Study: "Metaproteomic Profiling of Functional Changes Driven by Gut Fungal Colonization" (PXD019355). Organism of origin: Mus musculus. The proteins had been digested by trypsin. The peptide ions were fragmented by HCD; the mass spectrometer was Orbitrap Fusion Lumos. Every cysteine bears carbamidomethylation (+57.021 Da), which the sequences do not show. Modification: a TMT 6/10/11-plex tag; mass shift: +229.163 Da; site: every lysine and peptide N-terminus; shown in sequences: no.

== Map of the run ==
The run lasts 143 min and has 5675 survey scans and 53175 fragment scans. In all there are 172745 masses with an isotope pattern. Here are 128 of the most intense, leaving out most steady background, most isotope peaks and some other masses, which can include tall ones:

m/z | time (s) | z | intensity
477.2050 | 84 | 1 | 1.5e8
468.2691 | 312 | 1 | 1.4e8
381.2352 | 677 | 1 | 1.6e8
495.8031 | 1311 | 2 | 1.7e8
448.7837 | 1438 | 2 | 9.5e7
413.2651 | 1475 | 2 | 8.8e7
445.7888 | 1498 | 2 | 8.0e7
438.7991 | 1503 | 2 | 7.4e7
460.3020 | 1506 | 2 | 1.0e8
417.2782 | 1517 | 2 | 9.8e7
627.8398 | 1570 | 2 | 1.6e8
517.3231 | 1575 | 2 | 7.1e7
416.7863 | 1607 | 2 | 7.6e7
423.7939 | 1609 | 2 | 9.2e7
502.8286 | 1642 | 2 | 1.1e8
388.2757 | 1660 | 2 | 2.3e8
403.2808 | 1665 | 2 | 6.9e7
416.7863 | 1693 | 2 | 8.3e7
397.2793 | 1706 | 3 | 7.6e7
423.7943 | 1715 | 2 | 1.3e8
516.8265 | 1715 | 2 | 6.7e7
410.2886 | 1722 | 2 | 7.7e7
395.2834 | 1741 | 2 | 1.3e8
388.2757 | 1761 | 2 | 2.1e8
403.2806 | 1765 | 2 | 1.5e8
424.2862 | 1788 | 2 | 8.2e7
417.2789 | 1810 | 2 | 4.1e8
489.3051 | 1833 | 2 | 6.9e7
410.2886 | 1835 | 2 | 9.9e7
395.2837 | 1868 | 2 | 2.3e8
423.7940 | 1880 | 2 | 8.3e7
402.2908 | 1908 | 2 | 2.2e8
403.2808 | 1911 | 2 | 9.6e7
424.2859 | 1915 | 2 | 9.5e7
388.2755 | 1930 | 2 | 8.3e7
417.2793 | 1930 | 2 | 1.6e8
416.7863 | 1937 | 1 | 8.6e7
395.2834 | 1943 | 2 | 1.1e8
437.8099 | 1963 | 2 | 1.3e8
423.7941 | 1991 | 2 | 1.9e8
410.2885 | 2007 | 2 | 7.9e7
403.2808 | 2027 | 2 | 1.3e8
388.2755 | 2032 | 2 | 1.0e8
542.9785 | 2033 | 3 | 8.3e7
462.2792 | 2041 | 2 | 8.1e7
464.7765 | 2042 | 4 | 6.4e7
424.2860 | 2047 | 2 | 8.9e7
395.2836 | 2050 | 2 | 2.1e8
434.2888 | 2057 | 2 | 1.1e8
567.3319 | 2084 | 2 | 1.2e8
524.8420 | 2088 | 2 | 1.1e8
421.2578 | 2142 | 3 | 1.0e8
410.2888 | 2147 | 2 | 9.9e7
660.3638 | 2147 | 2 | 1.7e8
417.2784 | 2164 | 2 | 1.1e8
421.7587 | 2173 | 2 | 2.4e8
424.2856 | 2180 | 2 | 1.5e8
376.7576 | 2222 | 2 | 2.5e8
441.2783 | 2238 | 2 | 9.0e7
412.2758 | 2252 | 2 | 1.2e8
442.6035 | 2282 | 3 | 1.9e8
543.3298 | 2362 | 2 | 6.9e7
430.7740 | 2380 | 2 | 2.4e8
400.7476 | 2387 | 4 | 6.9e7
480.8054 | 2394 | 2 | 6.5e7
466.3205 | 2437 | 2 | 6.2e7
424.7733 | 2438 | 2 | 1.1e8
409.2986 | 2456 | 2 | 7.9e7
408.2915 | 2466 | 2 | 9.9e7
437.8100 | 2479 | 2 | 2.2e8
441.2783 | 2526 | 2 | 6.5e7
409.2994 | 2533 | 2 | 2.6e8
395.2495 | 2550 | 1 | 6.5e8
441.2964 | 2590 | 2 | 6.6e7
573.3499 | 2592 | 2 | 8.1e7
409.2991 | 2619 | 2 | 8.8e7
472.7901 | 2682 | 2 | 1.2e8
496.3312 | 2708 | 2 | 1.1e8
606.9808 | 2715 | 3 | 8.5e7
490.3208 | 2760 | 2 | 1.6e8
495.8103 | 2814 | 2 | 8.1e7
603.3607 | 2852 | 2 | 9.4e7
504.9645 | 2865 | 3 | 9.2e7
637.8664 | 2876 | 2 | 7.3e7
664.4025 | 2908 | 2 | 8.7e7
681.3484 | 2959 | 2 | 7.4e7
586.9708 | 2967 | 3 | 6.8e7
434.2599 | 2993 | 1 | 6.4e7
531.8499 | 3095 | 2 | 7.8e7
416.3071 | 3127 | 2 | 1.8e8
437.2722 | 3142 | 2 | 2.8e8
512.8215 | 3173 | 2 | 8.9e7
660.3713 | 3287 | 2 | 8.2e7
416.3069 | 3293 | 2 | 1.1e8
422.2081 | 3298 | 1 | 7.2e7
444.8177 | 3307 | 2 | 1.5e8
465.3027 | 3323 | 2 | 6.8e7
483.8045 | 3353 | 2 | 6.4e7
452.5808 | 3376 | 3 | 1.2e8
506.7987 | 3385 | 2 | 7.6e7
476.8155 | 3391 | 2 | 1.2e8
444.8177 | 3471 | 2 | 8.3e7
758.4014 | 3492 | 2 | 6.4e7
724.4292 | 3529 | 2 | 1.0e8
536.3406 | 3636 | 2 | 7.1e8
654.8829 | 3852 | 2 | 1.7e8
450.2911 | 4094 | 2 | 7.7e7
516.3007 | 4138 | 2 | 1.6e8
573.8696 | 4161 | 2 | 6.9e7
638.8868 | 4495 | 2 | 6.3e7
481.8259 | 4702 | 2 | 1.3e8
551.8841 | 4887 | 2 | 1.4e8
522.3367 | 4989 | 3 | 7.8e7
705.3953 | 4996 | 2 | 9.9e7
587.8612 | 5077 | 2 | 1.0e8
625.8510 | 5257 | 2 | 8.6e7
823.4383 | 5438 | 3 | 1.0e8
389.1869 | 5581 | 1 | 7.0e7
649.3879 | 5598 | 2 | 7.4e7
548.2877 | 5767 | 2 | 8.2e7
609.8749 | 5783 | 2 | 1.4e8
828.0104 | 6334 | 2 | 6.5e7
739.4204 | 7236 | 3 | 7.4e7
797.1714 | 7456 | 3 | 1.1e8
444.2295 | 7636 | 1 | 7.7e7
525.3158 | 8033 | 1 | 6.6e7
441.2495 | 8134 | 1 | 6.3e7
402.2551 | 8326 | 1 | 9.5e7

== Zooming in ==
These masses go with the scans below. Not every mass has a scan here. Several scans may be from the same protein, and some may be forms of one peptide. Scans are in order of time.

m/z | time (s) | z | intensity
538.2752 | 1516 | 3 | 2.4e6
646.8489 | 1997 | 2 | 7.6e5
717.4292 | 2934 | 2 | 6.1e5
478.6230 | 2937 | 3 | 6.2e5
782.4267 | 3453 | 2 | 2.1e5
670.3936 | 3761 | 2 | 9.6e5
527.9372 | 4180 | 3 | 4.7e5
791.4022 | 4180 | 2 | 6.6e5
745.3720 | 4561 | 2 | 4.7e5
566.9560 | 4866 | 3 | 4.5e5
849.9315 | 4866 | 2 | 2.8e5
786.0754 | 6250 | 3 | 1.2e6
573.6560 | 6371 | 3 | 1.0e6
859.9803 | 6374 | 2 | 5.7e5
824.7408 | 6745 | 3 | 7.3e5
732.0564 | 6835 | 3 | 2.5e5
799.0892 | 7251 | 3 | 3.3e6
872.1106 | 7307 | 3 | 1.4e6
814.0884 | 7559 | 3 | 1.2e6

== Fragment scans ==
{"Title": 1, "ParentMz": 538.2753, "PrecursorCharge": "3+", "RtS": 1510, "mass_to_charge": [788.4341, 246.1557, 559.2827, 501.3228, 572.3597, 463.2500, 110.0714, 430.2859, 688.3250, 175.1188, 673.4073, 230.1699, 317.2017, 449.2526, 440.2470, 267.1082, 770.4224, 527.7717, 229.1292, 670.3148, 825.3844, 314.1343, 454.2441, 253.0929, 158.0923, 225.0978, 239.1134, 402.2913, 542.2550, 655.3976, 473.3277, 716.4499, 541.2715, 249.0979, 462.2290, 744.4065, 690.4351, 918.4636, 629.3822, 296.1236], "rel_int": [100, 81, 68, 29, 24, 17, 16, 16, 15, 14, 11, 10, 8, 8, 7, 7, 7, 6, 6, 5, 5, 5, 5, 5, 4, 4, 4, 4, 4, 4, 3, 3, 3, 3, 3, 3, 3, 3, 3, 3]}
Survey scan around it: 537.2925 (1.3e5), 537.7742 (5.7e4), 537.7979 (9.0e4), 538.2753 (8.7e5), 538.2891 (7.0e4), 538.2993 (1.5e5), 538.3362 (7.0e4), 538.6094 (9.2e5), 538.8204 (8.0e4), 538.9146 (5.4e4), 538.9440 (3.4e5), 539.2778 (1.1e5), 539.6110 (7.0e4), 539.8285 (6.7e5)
Peak identities:
m/z 175.1188: y(1)
m/z 246.1557: y(2)
m/z 462.2290: y(4)
m/z 559.2827: y(5)
m/z 688.3250: y(6)
m/z 825.3844: y(7)
m/z 317.2017: b(1)
m/z 430.2859: b(2)
m/z 501.3228: b(3)
m/z 572.3597: b(4)
m/z 673.4073: b(5)
m/z 788.4341: b(6)
m/z 463.2500: b(7)(2+)
m/z 527.7717: b(8)(2+)
m/z 158.0923: y(1)-17
m/z 229.1292: y(2)-17
m/z 541.2715: y(5)-18
m/z 542.2550: y(5)-17
m/z 670.3148: y(6)-18
m/z 655.3976: b(5)-18
m/z 770.4224: b(6)-18
m/z 454.2441: b(7)-18(2+)
m/z 402.2913: a(2)
m/z 473.3277: a(3)
m/z 225.0978: DH-28 internal
m/z 239.1134: HE-28 internal
m/z 249.0979: HE-18 internal
m/z 253.0929: DH internal
m/z 267.1082: HE internal
m/z 296.1236: PTD-18 internal
m/z 314.1343: PTD internal
m/z 110.0714: imm. H
m/z 230.1699: cleaved tag
Shortlist:
* SIAATDHEPTDAR, probability 99%
Source protein: Glutamyl aminopeptidase (Enpep, P16406)

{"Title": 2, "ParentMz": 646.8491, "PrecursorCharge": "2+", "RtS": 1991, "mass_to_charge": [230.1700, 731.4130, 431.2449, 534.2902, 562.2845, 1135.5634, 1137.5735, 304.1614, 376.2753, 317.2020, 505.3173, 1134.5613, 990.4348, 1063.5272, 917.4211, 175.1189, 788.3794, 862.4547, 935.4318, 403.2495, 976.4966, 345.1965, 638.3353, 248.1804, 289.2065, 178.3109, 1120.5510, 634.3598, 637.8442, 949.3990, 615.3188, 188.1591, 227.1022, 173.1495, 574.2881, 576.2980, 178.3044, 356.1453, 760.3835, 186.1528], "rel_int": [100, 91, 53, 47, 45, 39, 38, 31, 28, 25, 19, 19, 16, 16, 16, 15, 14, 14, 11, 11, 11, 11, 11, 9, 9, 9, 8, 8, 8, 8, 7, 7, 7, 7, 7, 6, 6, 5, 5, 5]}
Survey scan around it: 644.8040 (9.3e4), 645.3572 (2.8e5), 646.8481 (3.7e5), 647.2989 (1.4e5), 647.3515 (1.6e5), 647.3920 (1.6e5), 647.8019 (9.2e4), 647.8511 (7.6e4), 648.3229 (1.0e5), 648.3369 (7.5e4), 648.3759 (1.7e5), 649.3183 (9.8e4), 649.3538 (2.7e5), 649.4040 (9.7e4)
Peak identities:
m/z 376.2753: y(1)
m/z 505.3173: y(2)
m/z 634.3598: y(3)
m/z 731.4130: y(4)
m/z 862.4547: y(5)
m/z 976.4966: y(6)
m/z 317.2020: b(1)
m/z 431.2449: b(2)
m/z 562.2845: b(3)
m/z 788.3794: b(5)
m/z 917.4211: b(6)
m/z 289.2065: a(1)
m/z 403.2495: a(2)
m/z 534.2902: a(3)
m/z 760.3835: a(5)
m/z 637.8442: p-18(2+)
m/z 638.3353: p-17(2+)
m/z 227.1022: PE internal
m/z 356.1453: PEE internal
m/z 230.1700: cleaved tag
Shortlist:
* SNMPEEK, probability 99%
Source protein: Glutamyl aminopeptidase (Enpep, P16406)

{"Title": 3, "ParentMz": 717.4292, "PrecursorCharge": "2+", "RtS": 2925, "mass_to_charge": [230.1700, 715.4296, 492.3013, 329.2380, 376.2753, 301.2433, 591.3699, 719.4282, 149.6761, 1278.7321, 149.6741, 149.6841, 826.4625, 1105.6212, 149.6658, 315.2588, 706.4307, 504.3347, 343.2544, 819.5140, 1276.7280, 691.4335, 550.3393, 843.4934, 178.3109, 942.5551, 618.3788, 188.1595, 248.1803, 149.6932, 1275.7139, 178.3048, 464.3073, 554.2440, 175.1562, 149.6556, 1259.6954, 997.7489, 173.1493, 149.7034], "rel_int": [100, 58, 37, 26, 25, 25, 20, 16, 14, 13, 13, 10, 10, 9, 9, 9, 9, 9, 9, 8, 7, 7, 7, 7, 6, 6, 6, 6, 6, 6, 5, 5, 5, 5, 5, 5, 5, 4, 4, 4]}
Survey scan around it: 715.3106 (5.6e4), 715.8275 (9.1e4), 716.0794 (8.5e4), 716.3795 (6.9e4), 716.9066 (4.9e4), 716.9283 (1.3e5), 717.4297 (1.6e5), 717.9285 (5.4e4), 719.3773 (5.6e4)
Peak identities:
m/z 376.2753: y(1)
m/z 504.3347: y(2)
m/z 618.3788: y(3)
m/z 715.4296: y(4)
m/z 843.4934: y(5)
m/z 942.5551: y(6)
m/z 1105.6212: y(7)
m/z 329.2380: b(1)
m/z 492.3013: b(2)
m/z 591.3699: b(3)
m/z 719.4282: b(4)
m/z 826.4625: y(5)-17
m/z 301.2433: a(1)
m/z 464.3073: a(2)
m/z 691.4335: a(4)
m/z 230.1700: cleaved tag
Shortlist:
* VYVQPNQK, probability 99%
Source protein: Glutamyl aminopeptidase (Enpep, P16406)

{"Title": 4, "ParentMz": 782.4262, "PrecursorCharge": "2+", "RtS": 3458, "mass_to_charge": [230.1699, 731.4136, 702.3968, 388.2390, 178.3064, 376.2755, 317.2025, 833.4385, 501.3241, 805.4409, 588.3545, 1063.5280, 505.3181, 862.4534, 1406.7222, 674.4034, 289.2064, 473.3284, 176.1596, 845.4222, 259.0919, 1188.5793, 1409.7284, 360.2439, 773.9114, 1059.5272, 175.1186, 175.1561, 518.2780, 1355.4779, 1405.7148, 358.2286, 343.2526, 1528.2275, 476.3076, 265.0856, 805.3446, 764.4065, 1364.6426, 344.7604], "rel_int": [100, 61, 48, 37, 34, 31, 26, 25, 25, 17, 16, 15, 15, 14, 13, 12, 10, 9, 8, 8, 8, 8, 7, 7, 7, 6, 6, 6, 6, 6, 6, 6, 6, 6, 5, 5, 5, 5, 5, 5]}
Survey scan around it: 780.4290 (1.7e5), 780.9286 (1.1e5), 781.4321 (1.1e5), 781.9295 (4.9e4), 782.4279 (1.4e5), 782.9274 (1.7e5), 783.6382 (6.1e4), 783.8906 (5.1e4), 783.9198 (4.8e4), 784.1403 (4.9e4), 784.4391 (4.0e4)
Against scan 2, the neutral mass is about 271.15 Da heavier. Recurring here: that scan's b(1), y(1), y(2), y(4) and y(5). Moved by the same mass: that scan's b(2) to 702.3968 (b(5) here), b(3) to 833.4385 (b(6) here), b(5) to 1059.5272 (b(8) here), b(6) to 1188.5793 (b(9) here).
Peak identities:
m/z 376.2755: y(1)
m/z 505.3181: y(2)
m/z 731.4136: y(4)
m/z 862.4534: y(5)
m/z 1063.5280: y(7)
m/z 317.2025: b(1)
m/z 388.2390: b(2)
m/z 501.3241: b(3)
m/z 588.3545: b(4)
m/z 702.3968: b(5)
m/z 833.4385: b(6)
m/z 1059.5272: b(8)
m/z 1188.5793: b(9)
m/z 845.4222: y(5)-17
m/z 289.2064: a(1)
m/z 360.2439: a(2)
m/z 473.3284: a(3)
m/z 674.4034: a(5)
m/z 805.4409: a(6)
m/z 773.9114: p-17(2+)
m/z 259.0919: EE internal
m/z 230.1699: cleaved tag
Shortlist:
* SALSNMPEEK, probability 99%
Source protein: Glutamyl aminopeptidase (Enpep, P16406)

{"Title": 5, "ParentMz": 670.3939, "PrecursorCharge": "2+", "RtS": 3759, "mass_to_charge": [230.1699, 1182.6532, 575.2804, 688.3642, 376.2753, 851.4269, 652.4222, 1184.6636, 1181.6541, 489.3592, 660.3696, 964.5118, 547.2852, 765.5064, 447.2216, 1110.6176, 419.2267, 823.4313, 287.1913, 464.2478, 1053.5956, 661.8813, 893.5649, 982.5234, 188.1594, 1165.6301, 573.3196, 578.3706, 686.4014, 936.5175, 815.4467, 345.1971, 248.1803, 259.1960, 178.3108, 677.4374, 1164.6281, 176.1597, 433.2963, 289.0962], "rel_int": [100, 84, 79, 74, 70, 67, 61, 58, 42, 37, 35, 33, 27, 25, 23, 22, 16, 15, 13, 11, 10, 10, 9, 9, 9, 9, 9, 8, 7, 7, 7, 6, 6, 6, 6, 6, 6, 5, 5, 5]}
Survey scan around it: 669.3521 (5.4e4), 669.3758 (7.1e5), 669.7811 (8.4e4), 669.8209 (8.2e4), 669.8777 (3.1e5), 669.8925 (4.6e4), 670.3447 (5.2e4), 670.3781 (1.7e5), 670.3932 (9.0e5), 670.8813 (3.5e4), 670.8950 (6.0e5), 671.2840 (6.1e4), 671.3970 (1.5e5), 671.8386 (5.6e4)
Peak identities:
m/z 376.2753: y(1)
m/z 489.3592: y(2)
m/z 652.4222: y(3)
m/z 765.5064: y(4)
m/z 893.5649: y(5)
m/z 1053.5956: y(6)
m/z 287.1913: b(1)
m/z 447.2216: b(2)
m/z 575.2804: b(3)
m/z 688.3642: b(4)
m/z 851.4269: b(5)
m/z 964.5118: b(6)
m/z 259.1960: a(1)
m/z 419.2267: a(2)
m/z 547.2852: a(3)
m/z 660.3696: a(4)
m/z 823.4313: a(5)
m/z 936.5175: a(6)
m/z 661.8813: p-17(2+)
m/z 289.0962: CQ internal
m/z 230.1699: cleaved tag
Shortlist:
* GCQIYLK, probability 99%
Source protein: Glutamyl aminopeptidase (Enpep, P16406)

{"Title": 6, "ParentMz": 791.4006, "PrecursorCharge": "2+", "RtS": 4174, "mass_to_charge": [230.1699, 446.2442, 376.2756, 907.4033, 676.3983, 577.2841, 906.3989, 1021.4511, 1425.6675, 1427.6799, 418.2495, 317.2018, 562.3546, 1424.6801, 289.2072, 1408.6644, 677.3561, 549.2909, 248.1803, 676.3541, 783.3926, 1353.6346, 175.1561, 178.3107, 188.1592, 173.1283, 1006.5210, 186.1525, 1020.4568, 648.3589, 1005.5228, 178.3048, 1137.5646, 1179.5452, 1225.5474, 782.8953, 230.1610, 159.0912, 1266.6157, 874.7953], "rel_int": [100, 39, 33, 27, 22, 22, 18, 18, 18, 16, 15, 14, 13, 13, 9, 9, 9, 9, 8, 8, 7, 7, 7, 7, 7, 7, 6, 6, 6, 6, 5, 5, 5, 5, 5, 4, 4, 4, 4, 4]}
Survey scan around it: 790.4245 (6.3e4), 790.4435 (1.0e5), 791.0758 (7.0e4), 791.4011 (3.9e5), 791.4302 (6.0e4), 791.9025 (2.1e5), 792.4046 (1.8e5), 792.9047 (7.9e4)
Peak identities:
m/z 376.2756: y(1)
m/z 562.3546: y(2)
m/z 676.3983: y(3)
m/z 1005.5228: y(6)
m/z 317.2018: b(1)
m/z 446.2442: b(2)
m/z 577.2841: b(3)
m/z 676.3541: b(4)
m/z 906.3989: b(6)
m/z 1020.4568: b(7)
m/z 289.2072: a(1)
m/z 418.2495: a(2)
m/z 549.2909: a(3)
m/z 648.3589: a(4)
m/z 782.8953: p-17(2+)
m/z 159.0912: imm. W
m/z 230.1699: cleaved tag
m/z 783.3926: p-17(2+) isotope
m/z 1006.5210: y(6) isotope
Shortlist:
* SEMVDDNWK, probability 99%
Source protein: Glutamyl aminopeptidase (Enpep, P16406)

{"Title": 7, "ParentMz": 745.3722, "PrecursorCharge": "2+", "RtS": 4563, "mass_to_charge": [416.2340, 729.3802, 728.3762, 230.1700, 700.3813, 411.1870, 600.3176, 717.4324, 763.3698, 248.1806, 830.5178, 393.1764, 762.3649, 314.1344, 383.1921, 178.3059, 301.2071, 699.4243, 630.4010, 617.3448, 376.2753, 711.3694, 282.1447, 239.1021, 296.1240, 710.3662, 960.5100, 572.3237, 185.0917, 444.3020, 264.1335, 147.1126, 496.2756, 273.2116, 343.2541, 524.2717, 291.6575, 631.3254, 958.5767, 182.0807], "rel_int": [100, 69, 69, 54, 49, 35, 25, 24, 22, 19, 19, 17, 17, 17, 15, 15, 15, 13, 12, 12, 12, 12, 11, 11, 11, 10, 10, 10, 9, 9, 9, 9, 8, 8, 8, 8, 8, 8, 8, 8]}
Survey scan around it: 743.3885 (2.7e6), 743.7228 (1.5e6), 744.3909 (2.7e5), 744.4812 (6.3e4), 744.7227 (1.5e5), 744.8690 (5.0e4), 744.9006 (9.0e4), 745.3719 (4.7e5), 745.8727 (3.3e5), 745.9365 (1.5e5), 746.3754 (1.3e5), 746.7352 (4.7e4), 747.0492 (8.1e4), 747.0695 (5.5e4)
Peak identities:
m/z 182.0807: y(1)
m/z 239.1021: y(2)
m/z 762.3649: y(7)
m/z 301.2071: b(1)
m/z 416.2340: b(2)
m/z 600.3176: b(4)
m/z 728.3762: b(5)
m/z 710.3662: b(5)-18
m/z 273.2116: a(1)
m/z 572.3237: a(4)
m/z 700.3813: a(5)
m/z 264.1335: PPS-18 internal
m/z 282.1447: PPS internal
m/z 296.1240: PSE-18 internal
m/z 314.1344: PSE internal
m/z 411.1870: PPSE internal
m/z 524.2717: PPSEL internal
m/z 230.1700: cleaved tag
Shortlist:
* ADPSQPPSELGY, probability 99%
Source protein: Glutamyl aminopeptidase (Enpep, P16406)

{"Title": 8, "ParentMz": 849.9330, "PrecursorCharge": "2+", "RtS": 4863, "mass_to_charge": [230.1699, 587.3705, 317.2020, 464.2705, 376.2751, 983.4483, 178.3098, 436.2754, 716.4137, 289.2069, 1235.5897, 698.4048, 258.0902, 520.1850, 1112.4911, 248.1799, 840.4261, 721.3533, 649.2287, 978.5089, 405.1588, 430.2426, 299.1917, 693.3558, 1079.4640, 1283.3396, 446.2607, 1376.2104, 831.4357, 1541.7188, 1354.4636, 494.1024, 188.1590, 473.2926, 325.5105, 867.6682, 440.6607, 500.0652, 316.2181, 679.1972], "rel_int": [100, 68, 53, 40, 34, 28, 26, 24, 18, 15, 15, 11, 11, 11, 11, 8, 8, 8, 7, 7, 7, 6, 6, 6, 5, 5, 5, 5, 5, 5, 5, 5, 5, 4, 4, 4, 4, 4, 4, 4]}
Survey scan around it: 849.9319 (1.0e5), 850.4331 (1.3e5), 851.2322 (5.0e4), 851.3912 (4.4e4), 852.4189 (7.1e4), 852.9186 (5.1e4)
Peak identities:
m/z 376.2751: y(1)
m/z 587.3705: y(3)
m/z 716.4137: y(4)
m/z 831.4357: y(5)
m/z 978.5089: y(6)
m/z 1235.5897: y(8)
m/z 317.2020: b(1)
m/z 464.2705: b(2)
m/z 721.3533: b(4)
m/z 983.4483: b(6)
m/z 1112.4911: b(7)
m/z 473.2926: y(2)-17
m/z 698.4048: y(4)-18
m/z 446.2607: b(2)-18
m/z 289.2069: a(1)
m/z 436.2754: a(2)
m/z 693.3558: a(4)
m/z 258.0902: PC internal
m/z 405.1588: FPC internal
m/z 520.1850: PCFD internal
m/z 649.2287: PCFDE internal
m/z 230.1699: cleaved tag
Shortlist:
* SFPCFDEPNK, probability 99%
Source protein: Glutamyl aminopeptidase (Enpep, P16406)

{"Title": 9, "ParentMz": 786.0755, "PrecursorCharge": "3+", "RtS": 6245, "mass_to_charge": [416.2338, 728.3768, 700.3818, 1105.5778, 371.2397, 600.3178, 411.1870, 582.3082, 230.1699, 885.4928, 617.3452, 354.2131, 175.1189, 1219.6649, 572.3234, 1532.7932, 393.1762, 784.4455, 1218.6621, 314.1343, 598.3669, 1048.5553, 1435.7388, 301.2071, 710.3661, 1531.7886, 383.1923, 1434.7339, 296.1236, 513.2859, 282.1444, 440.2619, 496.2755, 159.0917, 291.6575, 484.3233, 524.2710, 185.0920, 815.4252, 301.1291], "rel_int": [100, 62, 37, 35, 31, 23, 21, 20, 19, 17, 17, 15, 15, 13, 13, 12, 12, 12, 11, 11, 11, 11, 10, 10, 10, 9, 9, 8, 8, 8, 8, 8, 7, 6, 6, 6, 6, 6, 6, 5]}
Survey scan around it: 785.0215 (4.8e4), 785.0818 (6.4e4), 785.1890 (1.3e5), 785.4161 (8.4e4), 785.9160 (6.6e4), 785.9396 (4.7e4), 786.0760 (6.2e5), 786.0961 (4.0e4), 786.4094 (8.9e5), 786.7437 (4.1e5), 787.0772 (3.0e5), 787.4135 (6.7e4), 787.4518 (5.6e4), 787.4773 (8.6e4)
Relative to scan 7, this peptide measures about 866.47 Da heavier. The peaks in common include scan 7's b(1), b(2), b(4) and b(5). Shifted by that mass: that scan's y(1) to 1048.5553 (y(8) here), y(2) to 1105.5778 (y(9) here).
Peak identities:
m/z 175.1189: y(1)
m/z 371.2397: y(3)
m/z 484.3233: y(4)
m/z 598.3669: y(5)
m/z 784.4455: y(6)
m/z 885.4928: y(7)
m/z 1048.5553: y(8)
m/z 1105.5778: y(9)
m/z 1218.6621: y(10)
m/z 1434.7339: y(12)
m/z 1531.7886: y(13)
m/z 301.2071: b(1)
m/z 416.2338: b(2)
m/z 513.2859: b(3)
m/z 600.3178: b(4)
m/z 728.3768: b(5)
m/z 354.2131: y(3)-17
m/z 582.3082: b(4)-18
m/z 710.3661: b(5)-18
m/z 572.3234: a(4)
m/z 700.3818: a(5)
m/z 185.0920: PS internal
m/z 282.1444: PPS internal
m/z 296.1236: PSE-18 internal
m/z 301.1291: WN internal
m/z 314.1343: PSE internal
m/z 411.1870: PPSE internal
m/z 524.2710: PPSEL internal
m/z 159.0917: imm. W
m/z 230.1699: cleaved tag
m/z 1219.6649: y(10) isotope
m/z 1435.7388: y(12) isotope
m/z 1532.7932: y(13) isotope
Shortlist:
* ADPSQPPSELGYTWNIPVR, probability 99%
Source protein: Glutamyl aminopeptidase (Enpep, P16406)

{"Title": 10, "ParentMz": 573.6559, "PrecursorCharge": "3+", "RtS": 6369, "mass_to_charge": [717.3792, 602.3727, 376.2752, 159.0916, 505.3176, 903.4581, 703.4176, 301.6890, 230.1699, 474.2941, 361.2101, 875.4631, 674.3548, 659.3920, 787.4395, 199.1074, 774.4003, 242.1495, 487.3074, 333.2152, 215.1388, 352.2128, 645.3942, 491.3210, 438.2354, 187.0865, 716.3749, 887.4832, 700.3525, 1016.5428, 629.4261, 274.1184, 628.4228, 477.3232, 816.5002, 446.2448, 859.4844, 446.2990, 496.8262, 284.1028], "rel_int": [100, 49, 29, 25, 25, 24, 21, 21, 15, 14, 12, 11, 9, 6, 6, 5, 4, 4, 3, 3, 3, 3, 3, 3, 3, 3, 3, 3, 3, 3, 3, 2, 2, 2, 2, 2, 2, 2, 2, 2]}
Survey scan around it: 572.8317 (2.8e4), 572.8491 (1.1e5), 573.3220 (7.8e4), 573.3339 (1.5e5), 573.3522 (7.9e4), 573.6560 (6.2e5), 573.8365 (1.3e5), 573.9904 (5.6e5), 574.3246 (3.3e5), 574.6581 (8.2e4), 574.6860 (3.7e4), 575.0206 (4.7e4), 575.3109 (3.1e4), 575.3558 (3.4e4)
Peak identities:
m/z 376.2752: y(1)
m/z 505.3176: y(2)
m/z 602.3727: y(3)
m/z 301.6890: y(3)(2+)
m/z 703.4176: y(4)
m/z 352.2128: y(4)(2+)
m/z 816.5002: y(5)
m/z 361.2101: b(1)
m/z 474.2941: b(2)
m/z 717.3792: b(4)
m/z 903.4581: b(5)
m/z 1016.5428: b(6)
m/z 487.3074: y(2)-18
m/z 700.3525: b(4)-17
m/z 333.2152: a(1)
m/z 446.2990: a(2)
m/z 875.4631: a(5)
m/z 199.1074: TP internal
m/z 215.1388: IT internal
m/z 242.1495: LQ internal
m/z 159.0916: imm. W
m/z 230.1699: cleaved tag
Shortlist:
* MLQDWITPEK, probability 99%
Source protein: Glutamyl aminopeptidase (Enpep, P16406)

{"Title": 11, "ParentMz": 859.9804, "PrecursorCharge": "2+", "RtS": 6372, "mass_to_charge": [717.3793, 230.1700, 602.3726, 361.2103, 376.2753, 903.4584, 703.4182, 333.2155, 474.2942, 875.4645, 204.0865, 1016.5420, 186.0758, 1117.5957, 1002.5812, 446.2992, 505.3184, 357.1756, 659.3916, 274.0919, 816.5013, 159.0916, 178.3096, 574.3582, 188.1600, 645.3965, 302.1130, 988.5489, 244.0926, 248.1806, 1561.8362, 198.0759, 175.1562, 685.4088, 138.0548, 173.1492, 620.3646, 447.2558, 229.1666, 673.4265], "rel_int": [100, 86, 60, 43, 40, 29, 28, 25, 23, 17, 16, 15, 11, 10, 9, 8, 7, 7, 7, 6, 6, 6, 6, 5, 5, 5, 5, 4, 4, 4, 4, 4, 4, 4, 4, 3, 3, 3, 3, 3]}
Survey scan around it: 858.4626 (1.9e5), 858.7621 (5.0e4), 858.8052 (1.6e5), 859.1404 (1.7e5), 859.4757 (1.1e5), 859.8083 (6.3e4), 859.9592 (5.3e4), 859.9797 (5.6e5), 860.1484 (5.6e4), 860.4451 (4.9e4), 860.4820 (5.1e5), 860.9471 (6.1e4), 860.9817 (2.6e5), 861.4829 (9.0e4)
The same neutral mass as scan 10, at another charge and at about the same time. Recurring here: that scan's b(4), b(5), b(6), y(1), y(2), y(3), y(4) and y(5).
Peak identities:
m/z 376.2753: y(1)
m/z 505.3184: y(2)
m/z 602.3726: y(3)
m/z 703.4182: y(4)
m/z 816.5013: y(5)
m/z 1002.5812: y(6)
m/z 361.2103: b(1)
m/z 474.2942: b(2)
m/z 717.3793: b(4)
m/z 903.4584: b(5)
m/z 1016.5420: b(6)
m/z 1117.5957: b(7)
m/z 685.4088: y(4)-18
m/z 333.2155: a(1)
m/z 446.2992: a(2)
m/z 574.3582: a(3)
m/z 875.4645: a(5)
m/z 988.5489: a(6)
m/z 244.0926: QD internal
m/z 302.1130: DW internal
m/z 357.1756: LQD internal
m/z 159.0916: imm. W
m/z 230.1700: cleaved tag
Shortlist:
* MLQDWITPEK, probability 99%
Source protein: Glutamyl aminopeptidase (Enpep, P16406)

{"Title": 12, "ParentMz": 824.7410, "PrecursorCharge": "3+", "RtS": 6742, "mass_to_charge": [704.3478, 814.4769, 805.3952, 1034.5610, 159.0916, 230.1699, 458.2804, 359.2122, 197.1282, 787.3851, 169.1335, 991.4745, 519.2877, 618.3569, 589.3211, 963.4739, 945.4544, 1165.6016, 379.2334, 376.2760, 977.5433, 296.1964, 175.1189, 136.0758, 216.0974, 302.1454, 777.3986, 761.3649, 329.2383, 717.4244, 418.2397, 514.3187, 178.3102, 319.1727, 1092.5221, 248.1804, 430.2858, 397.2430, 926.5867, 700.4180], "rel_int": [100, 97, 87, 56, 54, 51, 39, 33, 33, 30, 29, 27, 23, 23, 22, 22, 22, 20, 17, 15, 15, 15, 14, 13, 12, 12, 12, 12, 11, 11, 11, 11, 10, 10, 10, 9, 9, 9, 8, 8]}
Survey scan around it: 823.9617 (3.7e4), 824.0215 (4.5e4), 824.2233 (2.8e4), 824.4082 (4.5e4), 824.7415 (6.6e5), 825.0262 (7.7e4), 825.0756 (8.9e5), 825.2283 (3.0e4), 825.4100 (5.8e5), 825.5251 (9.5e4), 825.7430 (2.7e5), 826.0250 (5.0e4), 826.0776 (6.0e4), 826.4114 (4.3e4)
Peak identities:
m/z 175.1189: y(1)
m/z 319.1727: y(3)
m/z 418.2397: y(4)
m/z 519.2877: y(5)
m/z 618.3569: y(6)
m/z 717.4244: y(7)
m/z 814.4769: y(8)
m/z 977.5433: y(9)
m/z 1034.5610: y(10)
m/z 1165.6016: y(11)
m/z 359.2122: b(1)
m/z 458.2804: b(2)
m/z 589.3211: b(3)
m/z 704.3478: b(4)
m/z 805.3952: b(5)
m/z 991.4745: b(6)
m/z 1092.5221: b(7)
m/z 302.1454: y(3)-17
m/z 787.3851: b(5)-18
m/z 430.2858: a(2)
m/z 777.3986: a(5)
m/z 963.4739: a(6)
m/z 169.1335: PV-28 internal
m/z 197.1282: PV internal
m/z 216.0974: SQ internal
m/z 296.1964: PVV internal
m/z 397.2430: PVVT internal
m/z 136.0758: imm. Y
m/z 159.0916: imm. W
m/z 230.1699: cleaved tag
Shortlist:
* EVMDTWTSQMGYPVVTVSGR, probability 99%
Source protein: Glutamyl aminopeptidase (Enpep, P16406)

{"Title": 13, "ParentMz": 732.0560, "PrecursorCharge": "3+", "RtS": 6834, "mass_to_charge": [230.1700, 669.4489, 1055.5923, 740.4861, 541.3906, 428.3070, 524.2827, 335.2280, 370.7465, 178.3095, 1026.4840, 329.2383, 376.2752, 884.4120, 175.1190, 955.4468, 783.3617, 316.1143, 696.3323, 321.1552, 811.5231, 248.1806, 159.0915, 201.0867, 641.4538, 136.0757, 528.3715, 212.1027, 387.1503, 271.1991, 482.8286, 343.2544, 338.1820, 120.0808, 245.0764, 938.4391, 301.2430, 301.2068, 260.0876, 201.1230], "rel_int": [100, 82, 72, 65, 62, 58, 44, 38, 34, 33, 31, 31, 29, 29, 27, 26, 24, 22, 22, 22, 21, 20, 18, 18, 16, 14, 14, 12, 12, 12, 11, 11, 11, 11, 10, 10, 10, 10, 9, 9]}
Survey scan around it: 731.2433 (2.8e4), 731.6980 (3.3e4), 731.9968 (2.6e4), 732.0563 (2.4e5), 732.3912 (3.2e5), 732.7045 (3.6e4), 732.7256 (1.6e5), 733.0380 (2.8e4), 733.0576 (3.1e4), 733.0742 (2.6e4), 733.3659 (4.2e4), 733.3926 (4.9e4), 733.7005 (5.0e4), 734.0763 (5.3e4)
Peak identities:
m/z 175.1190: y(1)
m/z 338.1820: y(2)
m/z 524.2827: y(4)
m/z 696.3323: y(6)
m/z 783.3617: y(7)
m/z 884.4120: y(8)
m/z 955.4468: y(9)
m/z 1026.4840: y(10)
m/z 329.2383: b(1)
m/z 428.3070: b(2)
m/z 541.3906: b(3)
m/z 669.4489: b(4)
m/z 740.4861: b(5)
m/z 811.5231: b(6)
m/z 1055.5923: b(8)
m/z 321.1552: y(2)-17
m/z 301.2430: a(1)
m/z 641.4538: a(4)
m/z 201.0867: AE internal
m/z 245.0764: ED internal
m/z 260.0876: SGD internal
m/z 316.1143: AED internal
m/z 387.1503: AAED internal
m/z 136.0757: imm. Y
m/z 230.1700: cleaved tag
Shortlist:
* VVIQAAEDLAATSGDSVYR, probability 99%
Source protein: Glutamyl aminopeptidase (Enpep, P16406)

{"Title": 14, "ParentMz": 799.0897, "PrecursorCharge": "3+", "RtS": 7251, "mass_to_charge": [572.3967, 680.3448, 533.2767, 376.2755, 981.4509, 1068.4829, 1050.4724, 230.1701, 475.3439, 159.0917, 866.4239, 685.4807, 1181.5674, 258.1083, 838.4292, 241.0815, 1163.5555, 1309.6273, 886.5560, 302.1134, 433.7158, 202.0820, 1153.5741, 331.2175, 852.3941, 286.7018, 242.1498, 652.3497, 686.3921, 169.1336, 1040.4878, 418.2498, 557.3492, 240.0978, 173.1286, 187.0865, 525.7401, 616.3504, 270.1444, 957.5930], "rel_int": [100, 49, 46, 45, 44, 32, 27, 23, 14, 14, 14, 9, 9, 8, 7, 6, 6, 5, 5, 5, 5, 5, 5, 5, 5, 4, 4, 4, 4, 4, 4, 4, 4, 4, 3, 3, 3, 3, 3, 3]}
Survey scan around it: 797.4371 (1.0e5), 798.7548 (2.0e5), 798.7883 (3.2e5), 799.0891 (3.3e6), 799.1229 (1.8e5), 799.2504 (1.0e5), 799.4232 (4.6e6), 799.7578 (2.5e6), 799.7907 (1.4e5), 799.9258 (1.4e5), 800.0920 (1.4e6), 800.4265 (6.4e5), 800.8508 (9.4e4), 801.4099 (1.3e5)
Peak identities:
m/z 376.2755: y(1)
m/z 475.3439: y(2)
m/z 572.3967: y(3)
m/z 286.7018: y(3)(2+)
m/z 685.4807: y(4)
m/z 886.5560: y(6)
m/z 957.5930: y(7)
m/z 331.2175: b(1)
m/z 418.2498: b(2)
m/z 533.2767: b(3)
m/z 680.3448: b(4)
m/z 866.4239: b(5)
m/z 981.4509: b(6)
m/z 1068.4829: b(7)
m/z 1181.5674: b(8)
m/z 1309.6273: b(9)
m/z 1050.4724: b(7)-18
m/z 1163.5555: b(8)-18
m/z 652.3497: a(4)
m/z 838.4292: a(5)
m/z 1040.4878: a(7)
m/z 1153.5741: a(8)
m/z 202.0820: SN internal
m/z 240.0978: QE-18 internal
m/z 242.1498: LQ internal
m/z 258.1083: QE internal
m/z 302.1134: WD internal
m/z 159.0917: imm. W
m/z 230.1701: cleaved tag
Shortlist:
* TSDFWDSLQEASNLPVK, probability 99%
Source protein: Glutamyl aminopeptidase (Enpep, P16406)

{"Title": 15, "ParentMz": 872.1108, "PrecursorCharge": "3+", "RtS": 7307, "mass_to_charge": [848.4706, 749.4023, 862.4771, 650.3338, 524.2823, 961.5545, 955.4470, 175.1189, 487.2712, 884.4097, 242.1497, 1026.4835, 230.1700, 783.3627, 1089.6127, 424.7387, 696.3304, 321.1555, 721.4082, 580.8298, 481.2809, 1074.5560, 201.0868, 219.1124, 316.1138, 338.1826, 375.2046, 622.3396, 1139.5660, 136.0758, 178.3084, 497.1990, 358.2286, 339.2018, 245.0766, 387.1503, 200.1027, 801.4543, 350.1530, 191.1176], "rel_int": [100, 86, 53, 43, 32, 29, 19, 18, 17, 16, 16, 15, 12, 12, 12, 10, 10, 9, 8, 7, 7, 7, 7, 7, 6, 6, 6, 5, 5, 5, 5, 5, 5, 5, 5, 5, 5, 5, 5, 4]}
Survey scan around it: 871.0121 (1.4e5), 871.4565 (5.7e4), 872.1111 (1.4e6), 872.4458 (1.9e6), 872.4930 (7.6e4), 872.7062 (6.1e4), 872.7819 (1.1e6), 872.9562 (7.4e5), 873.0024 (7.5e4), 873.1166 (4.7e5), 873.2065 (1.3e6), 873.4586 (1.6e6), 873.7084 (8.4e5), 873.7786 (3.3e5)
Compared with scan 13, the neutral mass is about 420.16 Da heavier. Shared peaks include that scan's y(1), y(2), y(4), y(6), y(7), y(8), y(9) and y(10). Shifted by that mass: that scan's b(1) to 749.4023 (b(4) here), b(2) to 848.4706 (b(5) here), b(3) to 961.5545 (b(6) here), b(4) to 1089.6127 (b(7) here).
Peak identities:
m/z 175.1189: y(1)
m/z 338.1826: y(2)
m/z 524.2823: y(4)
m/z 696.3304: y(6)
m/z 783.3627: y(7)
m/z 884.4097: y(8)
m/z 955.4470: y(9)
m/z 1026.4835: y(10)
m/z 1139.5660: y(11)
m/z 358.2286: b(1)
m/z 487.2712: b(2)
m/z 650.3338: b(3)
m/z 749.4023: b(4)
m/z 848.4706: b(5)
m/z 961.5545: b(6)
m/z 1089.6127: b(7)
m/z 321.1555: y(2)-17
m/z 622.3396: a(3)
m/z 721.4082: a(4)
m/z 200.1027: QA internal
m/z 201.0868: AE internal
m/z 242.1497: IQ internal
m/z 245.0766: ED internal
m/z 316.1138: AED internal
m/z 387.1503: AAED internal
m/z 136.0758: imm. Y
m/z 230.1700: cleaved tag
Shortlist:
* QEYVVIQAAEDLAATSGDSVYR, probability 99%
Source protein: Glutamyl aminopeptidase (Enpep, P16406)

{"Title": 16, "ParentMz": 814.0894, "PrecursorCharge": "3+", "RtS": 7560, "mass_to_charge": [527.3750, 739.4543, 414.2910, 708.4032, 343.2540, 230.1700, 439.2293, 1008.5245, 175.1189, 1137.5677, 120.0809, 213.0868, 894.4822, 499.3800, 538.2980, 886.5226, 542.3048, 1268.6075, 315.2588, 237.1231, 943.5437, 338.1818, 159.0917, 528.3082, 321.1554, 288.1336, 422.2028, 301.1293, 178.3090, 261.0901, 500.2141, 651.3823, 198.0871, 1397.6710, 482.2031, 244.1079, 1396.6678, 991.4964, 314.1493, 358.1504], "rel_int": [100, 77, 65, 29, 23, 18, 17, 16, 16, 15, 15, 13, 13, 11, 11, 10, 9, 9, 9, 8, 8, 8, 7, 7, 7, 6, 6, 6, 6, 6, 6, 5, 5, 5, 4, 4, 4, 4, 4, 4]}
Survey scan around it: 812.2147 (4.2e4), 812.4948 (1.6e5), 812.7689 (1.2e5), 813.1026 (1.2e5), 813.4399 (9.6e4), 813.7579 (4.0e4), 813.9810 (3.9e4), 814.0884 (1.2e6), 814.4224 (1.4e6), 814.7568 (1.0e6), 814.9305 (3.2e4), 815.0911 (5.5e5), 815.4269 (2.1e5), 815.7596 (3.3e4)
Peak identities:
m/z 175.1189: y(1)
m/z 338.1818: y(2)
m/z 439.2293: y(3)
m/z 538.2980: y(4)
m/z 651.3823: y(5)
m/z 708.4032: y(6)
m/z 894.4822: y(7)
m/z 1008.5245: y(8)
m/z 1137.5677: y(9)
m/z 1268.6075: y(10)
m/z 1396.6678: y(12)
m/z 343.2540: b(1)
m/z 414.2910: b(2)
m/z 527.3750: b(3)
m/z 739.4543: b(5)
m/z 886.5226: b(6)
m/z 943.5437: b(7)
m/z 321.1554: y(2)-17
m/z 422.2028: y(3)-17
m/z 991.4964: y(8)-17
m/z 315.2588: a(1)
m/z 499.3800: a(3)
m/z 213.0868: PD internal
m/z 244.1079: WG internal
m/z 261.0901: ME internal
m/z 301.1293: NW internal
m/z 358.1504: NWG internal
m/z 120.0809: imm. F
m/z 159.0917: imm. W
m/z 230.1700: cleaved tag
m/z 1397.6710: y(12) isotope
Shortlist:
* IAIPDFGTGAMENWGLVTYR, probability 99%
Source protein: Glutamyl aminopeptidase (Enpep, P16406)

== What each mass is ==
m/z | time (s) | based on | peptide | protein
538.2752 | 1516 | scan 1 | SIAATDHEPTDAR | Enpep
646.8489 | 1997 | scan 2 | SNMPEEK | Enpep
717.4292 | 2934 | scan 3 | VYVQPNQK | Enpep
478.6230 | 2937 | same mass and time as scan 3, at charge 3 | VYVQPNQK | Enpep
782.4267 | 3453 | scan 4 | SALSNMPEEK | Enpep
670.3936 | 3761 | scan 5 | GCQIYLK | Enpep
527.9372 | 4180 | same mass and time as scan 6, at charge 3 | SEMVDDNWK | Enpep
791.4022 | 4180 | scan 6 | SEMVDDNWK | Enpep
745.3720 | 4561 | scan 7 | ADPSQPPSELGY | Enpep
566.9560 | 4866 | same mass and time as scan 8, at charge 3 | SFPCFDEPNK | Enpep
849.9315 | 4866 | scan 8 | SFPCFDEPNK | Enpep
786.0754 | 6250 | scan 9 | ADPSQPPSELGYTWNIPVR | Enpep
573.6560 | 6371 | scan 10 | MLQDWITPEK | Enpep
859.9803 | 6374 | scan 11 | MLQDWITPEK | Enpep
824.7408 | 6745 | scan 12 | EVMDTWTSQMGYPVVTVSGR | Enpep
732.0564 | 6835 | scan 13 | VVIQAAEDLAATSGDSVYR | Enpep
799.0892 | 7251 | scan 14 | TSDFWDSLQEASNLPVK | Enpep
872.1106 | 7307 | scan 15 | QEYVVIQAAEDLAATSGDSVYR | Enpep
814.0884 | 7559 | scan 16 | IAIPDFGTGAMENWGLVTYR | Enpep

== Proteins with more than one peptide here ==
- Scans 1, 2, 3, 4, 5, 6, 7, 8, 9, 10, 11, 12, 13, 14, 15 and 16: 15 peptides of Glutamyl aminopeptidase (Enpep, P16406). These scans cover residues 158-179, 208-220, 222-231, 246-264, 301-308, 341-360, 480-489, 493-499, 508-544 and 558-576 of its 945 residues.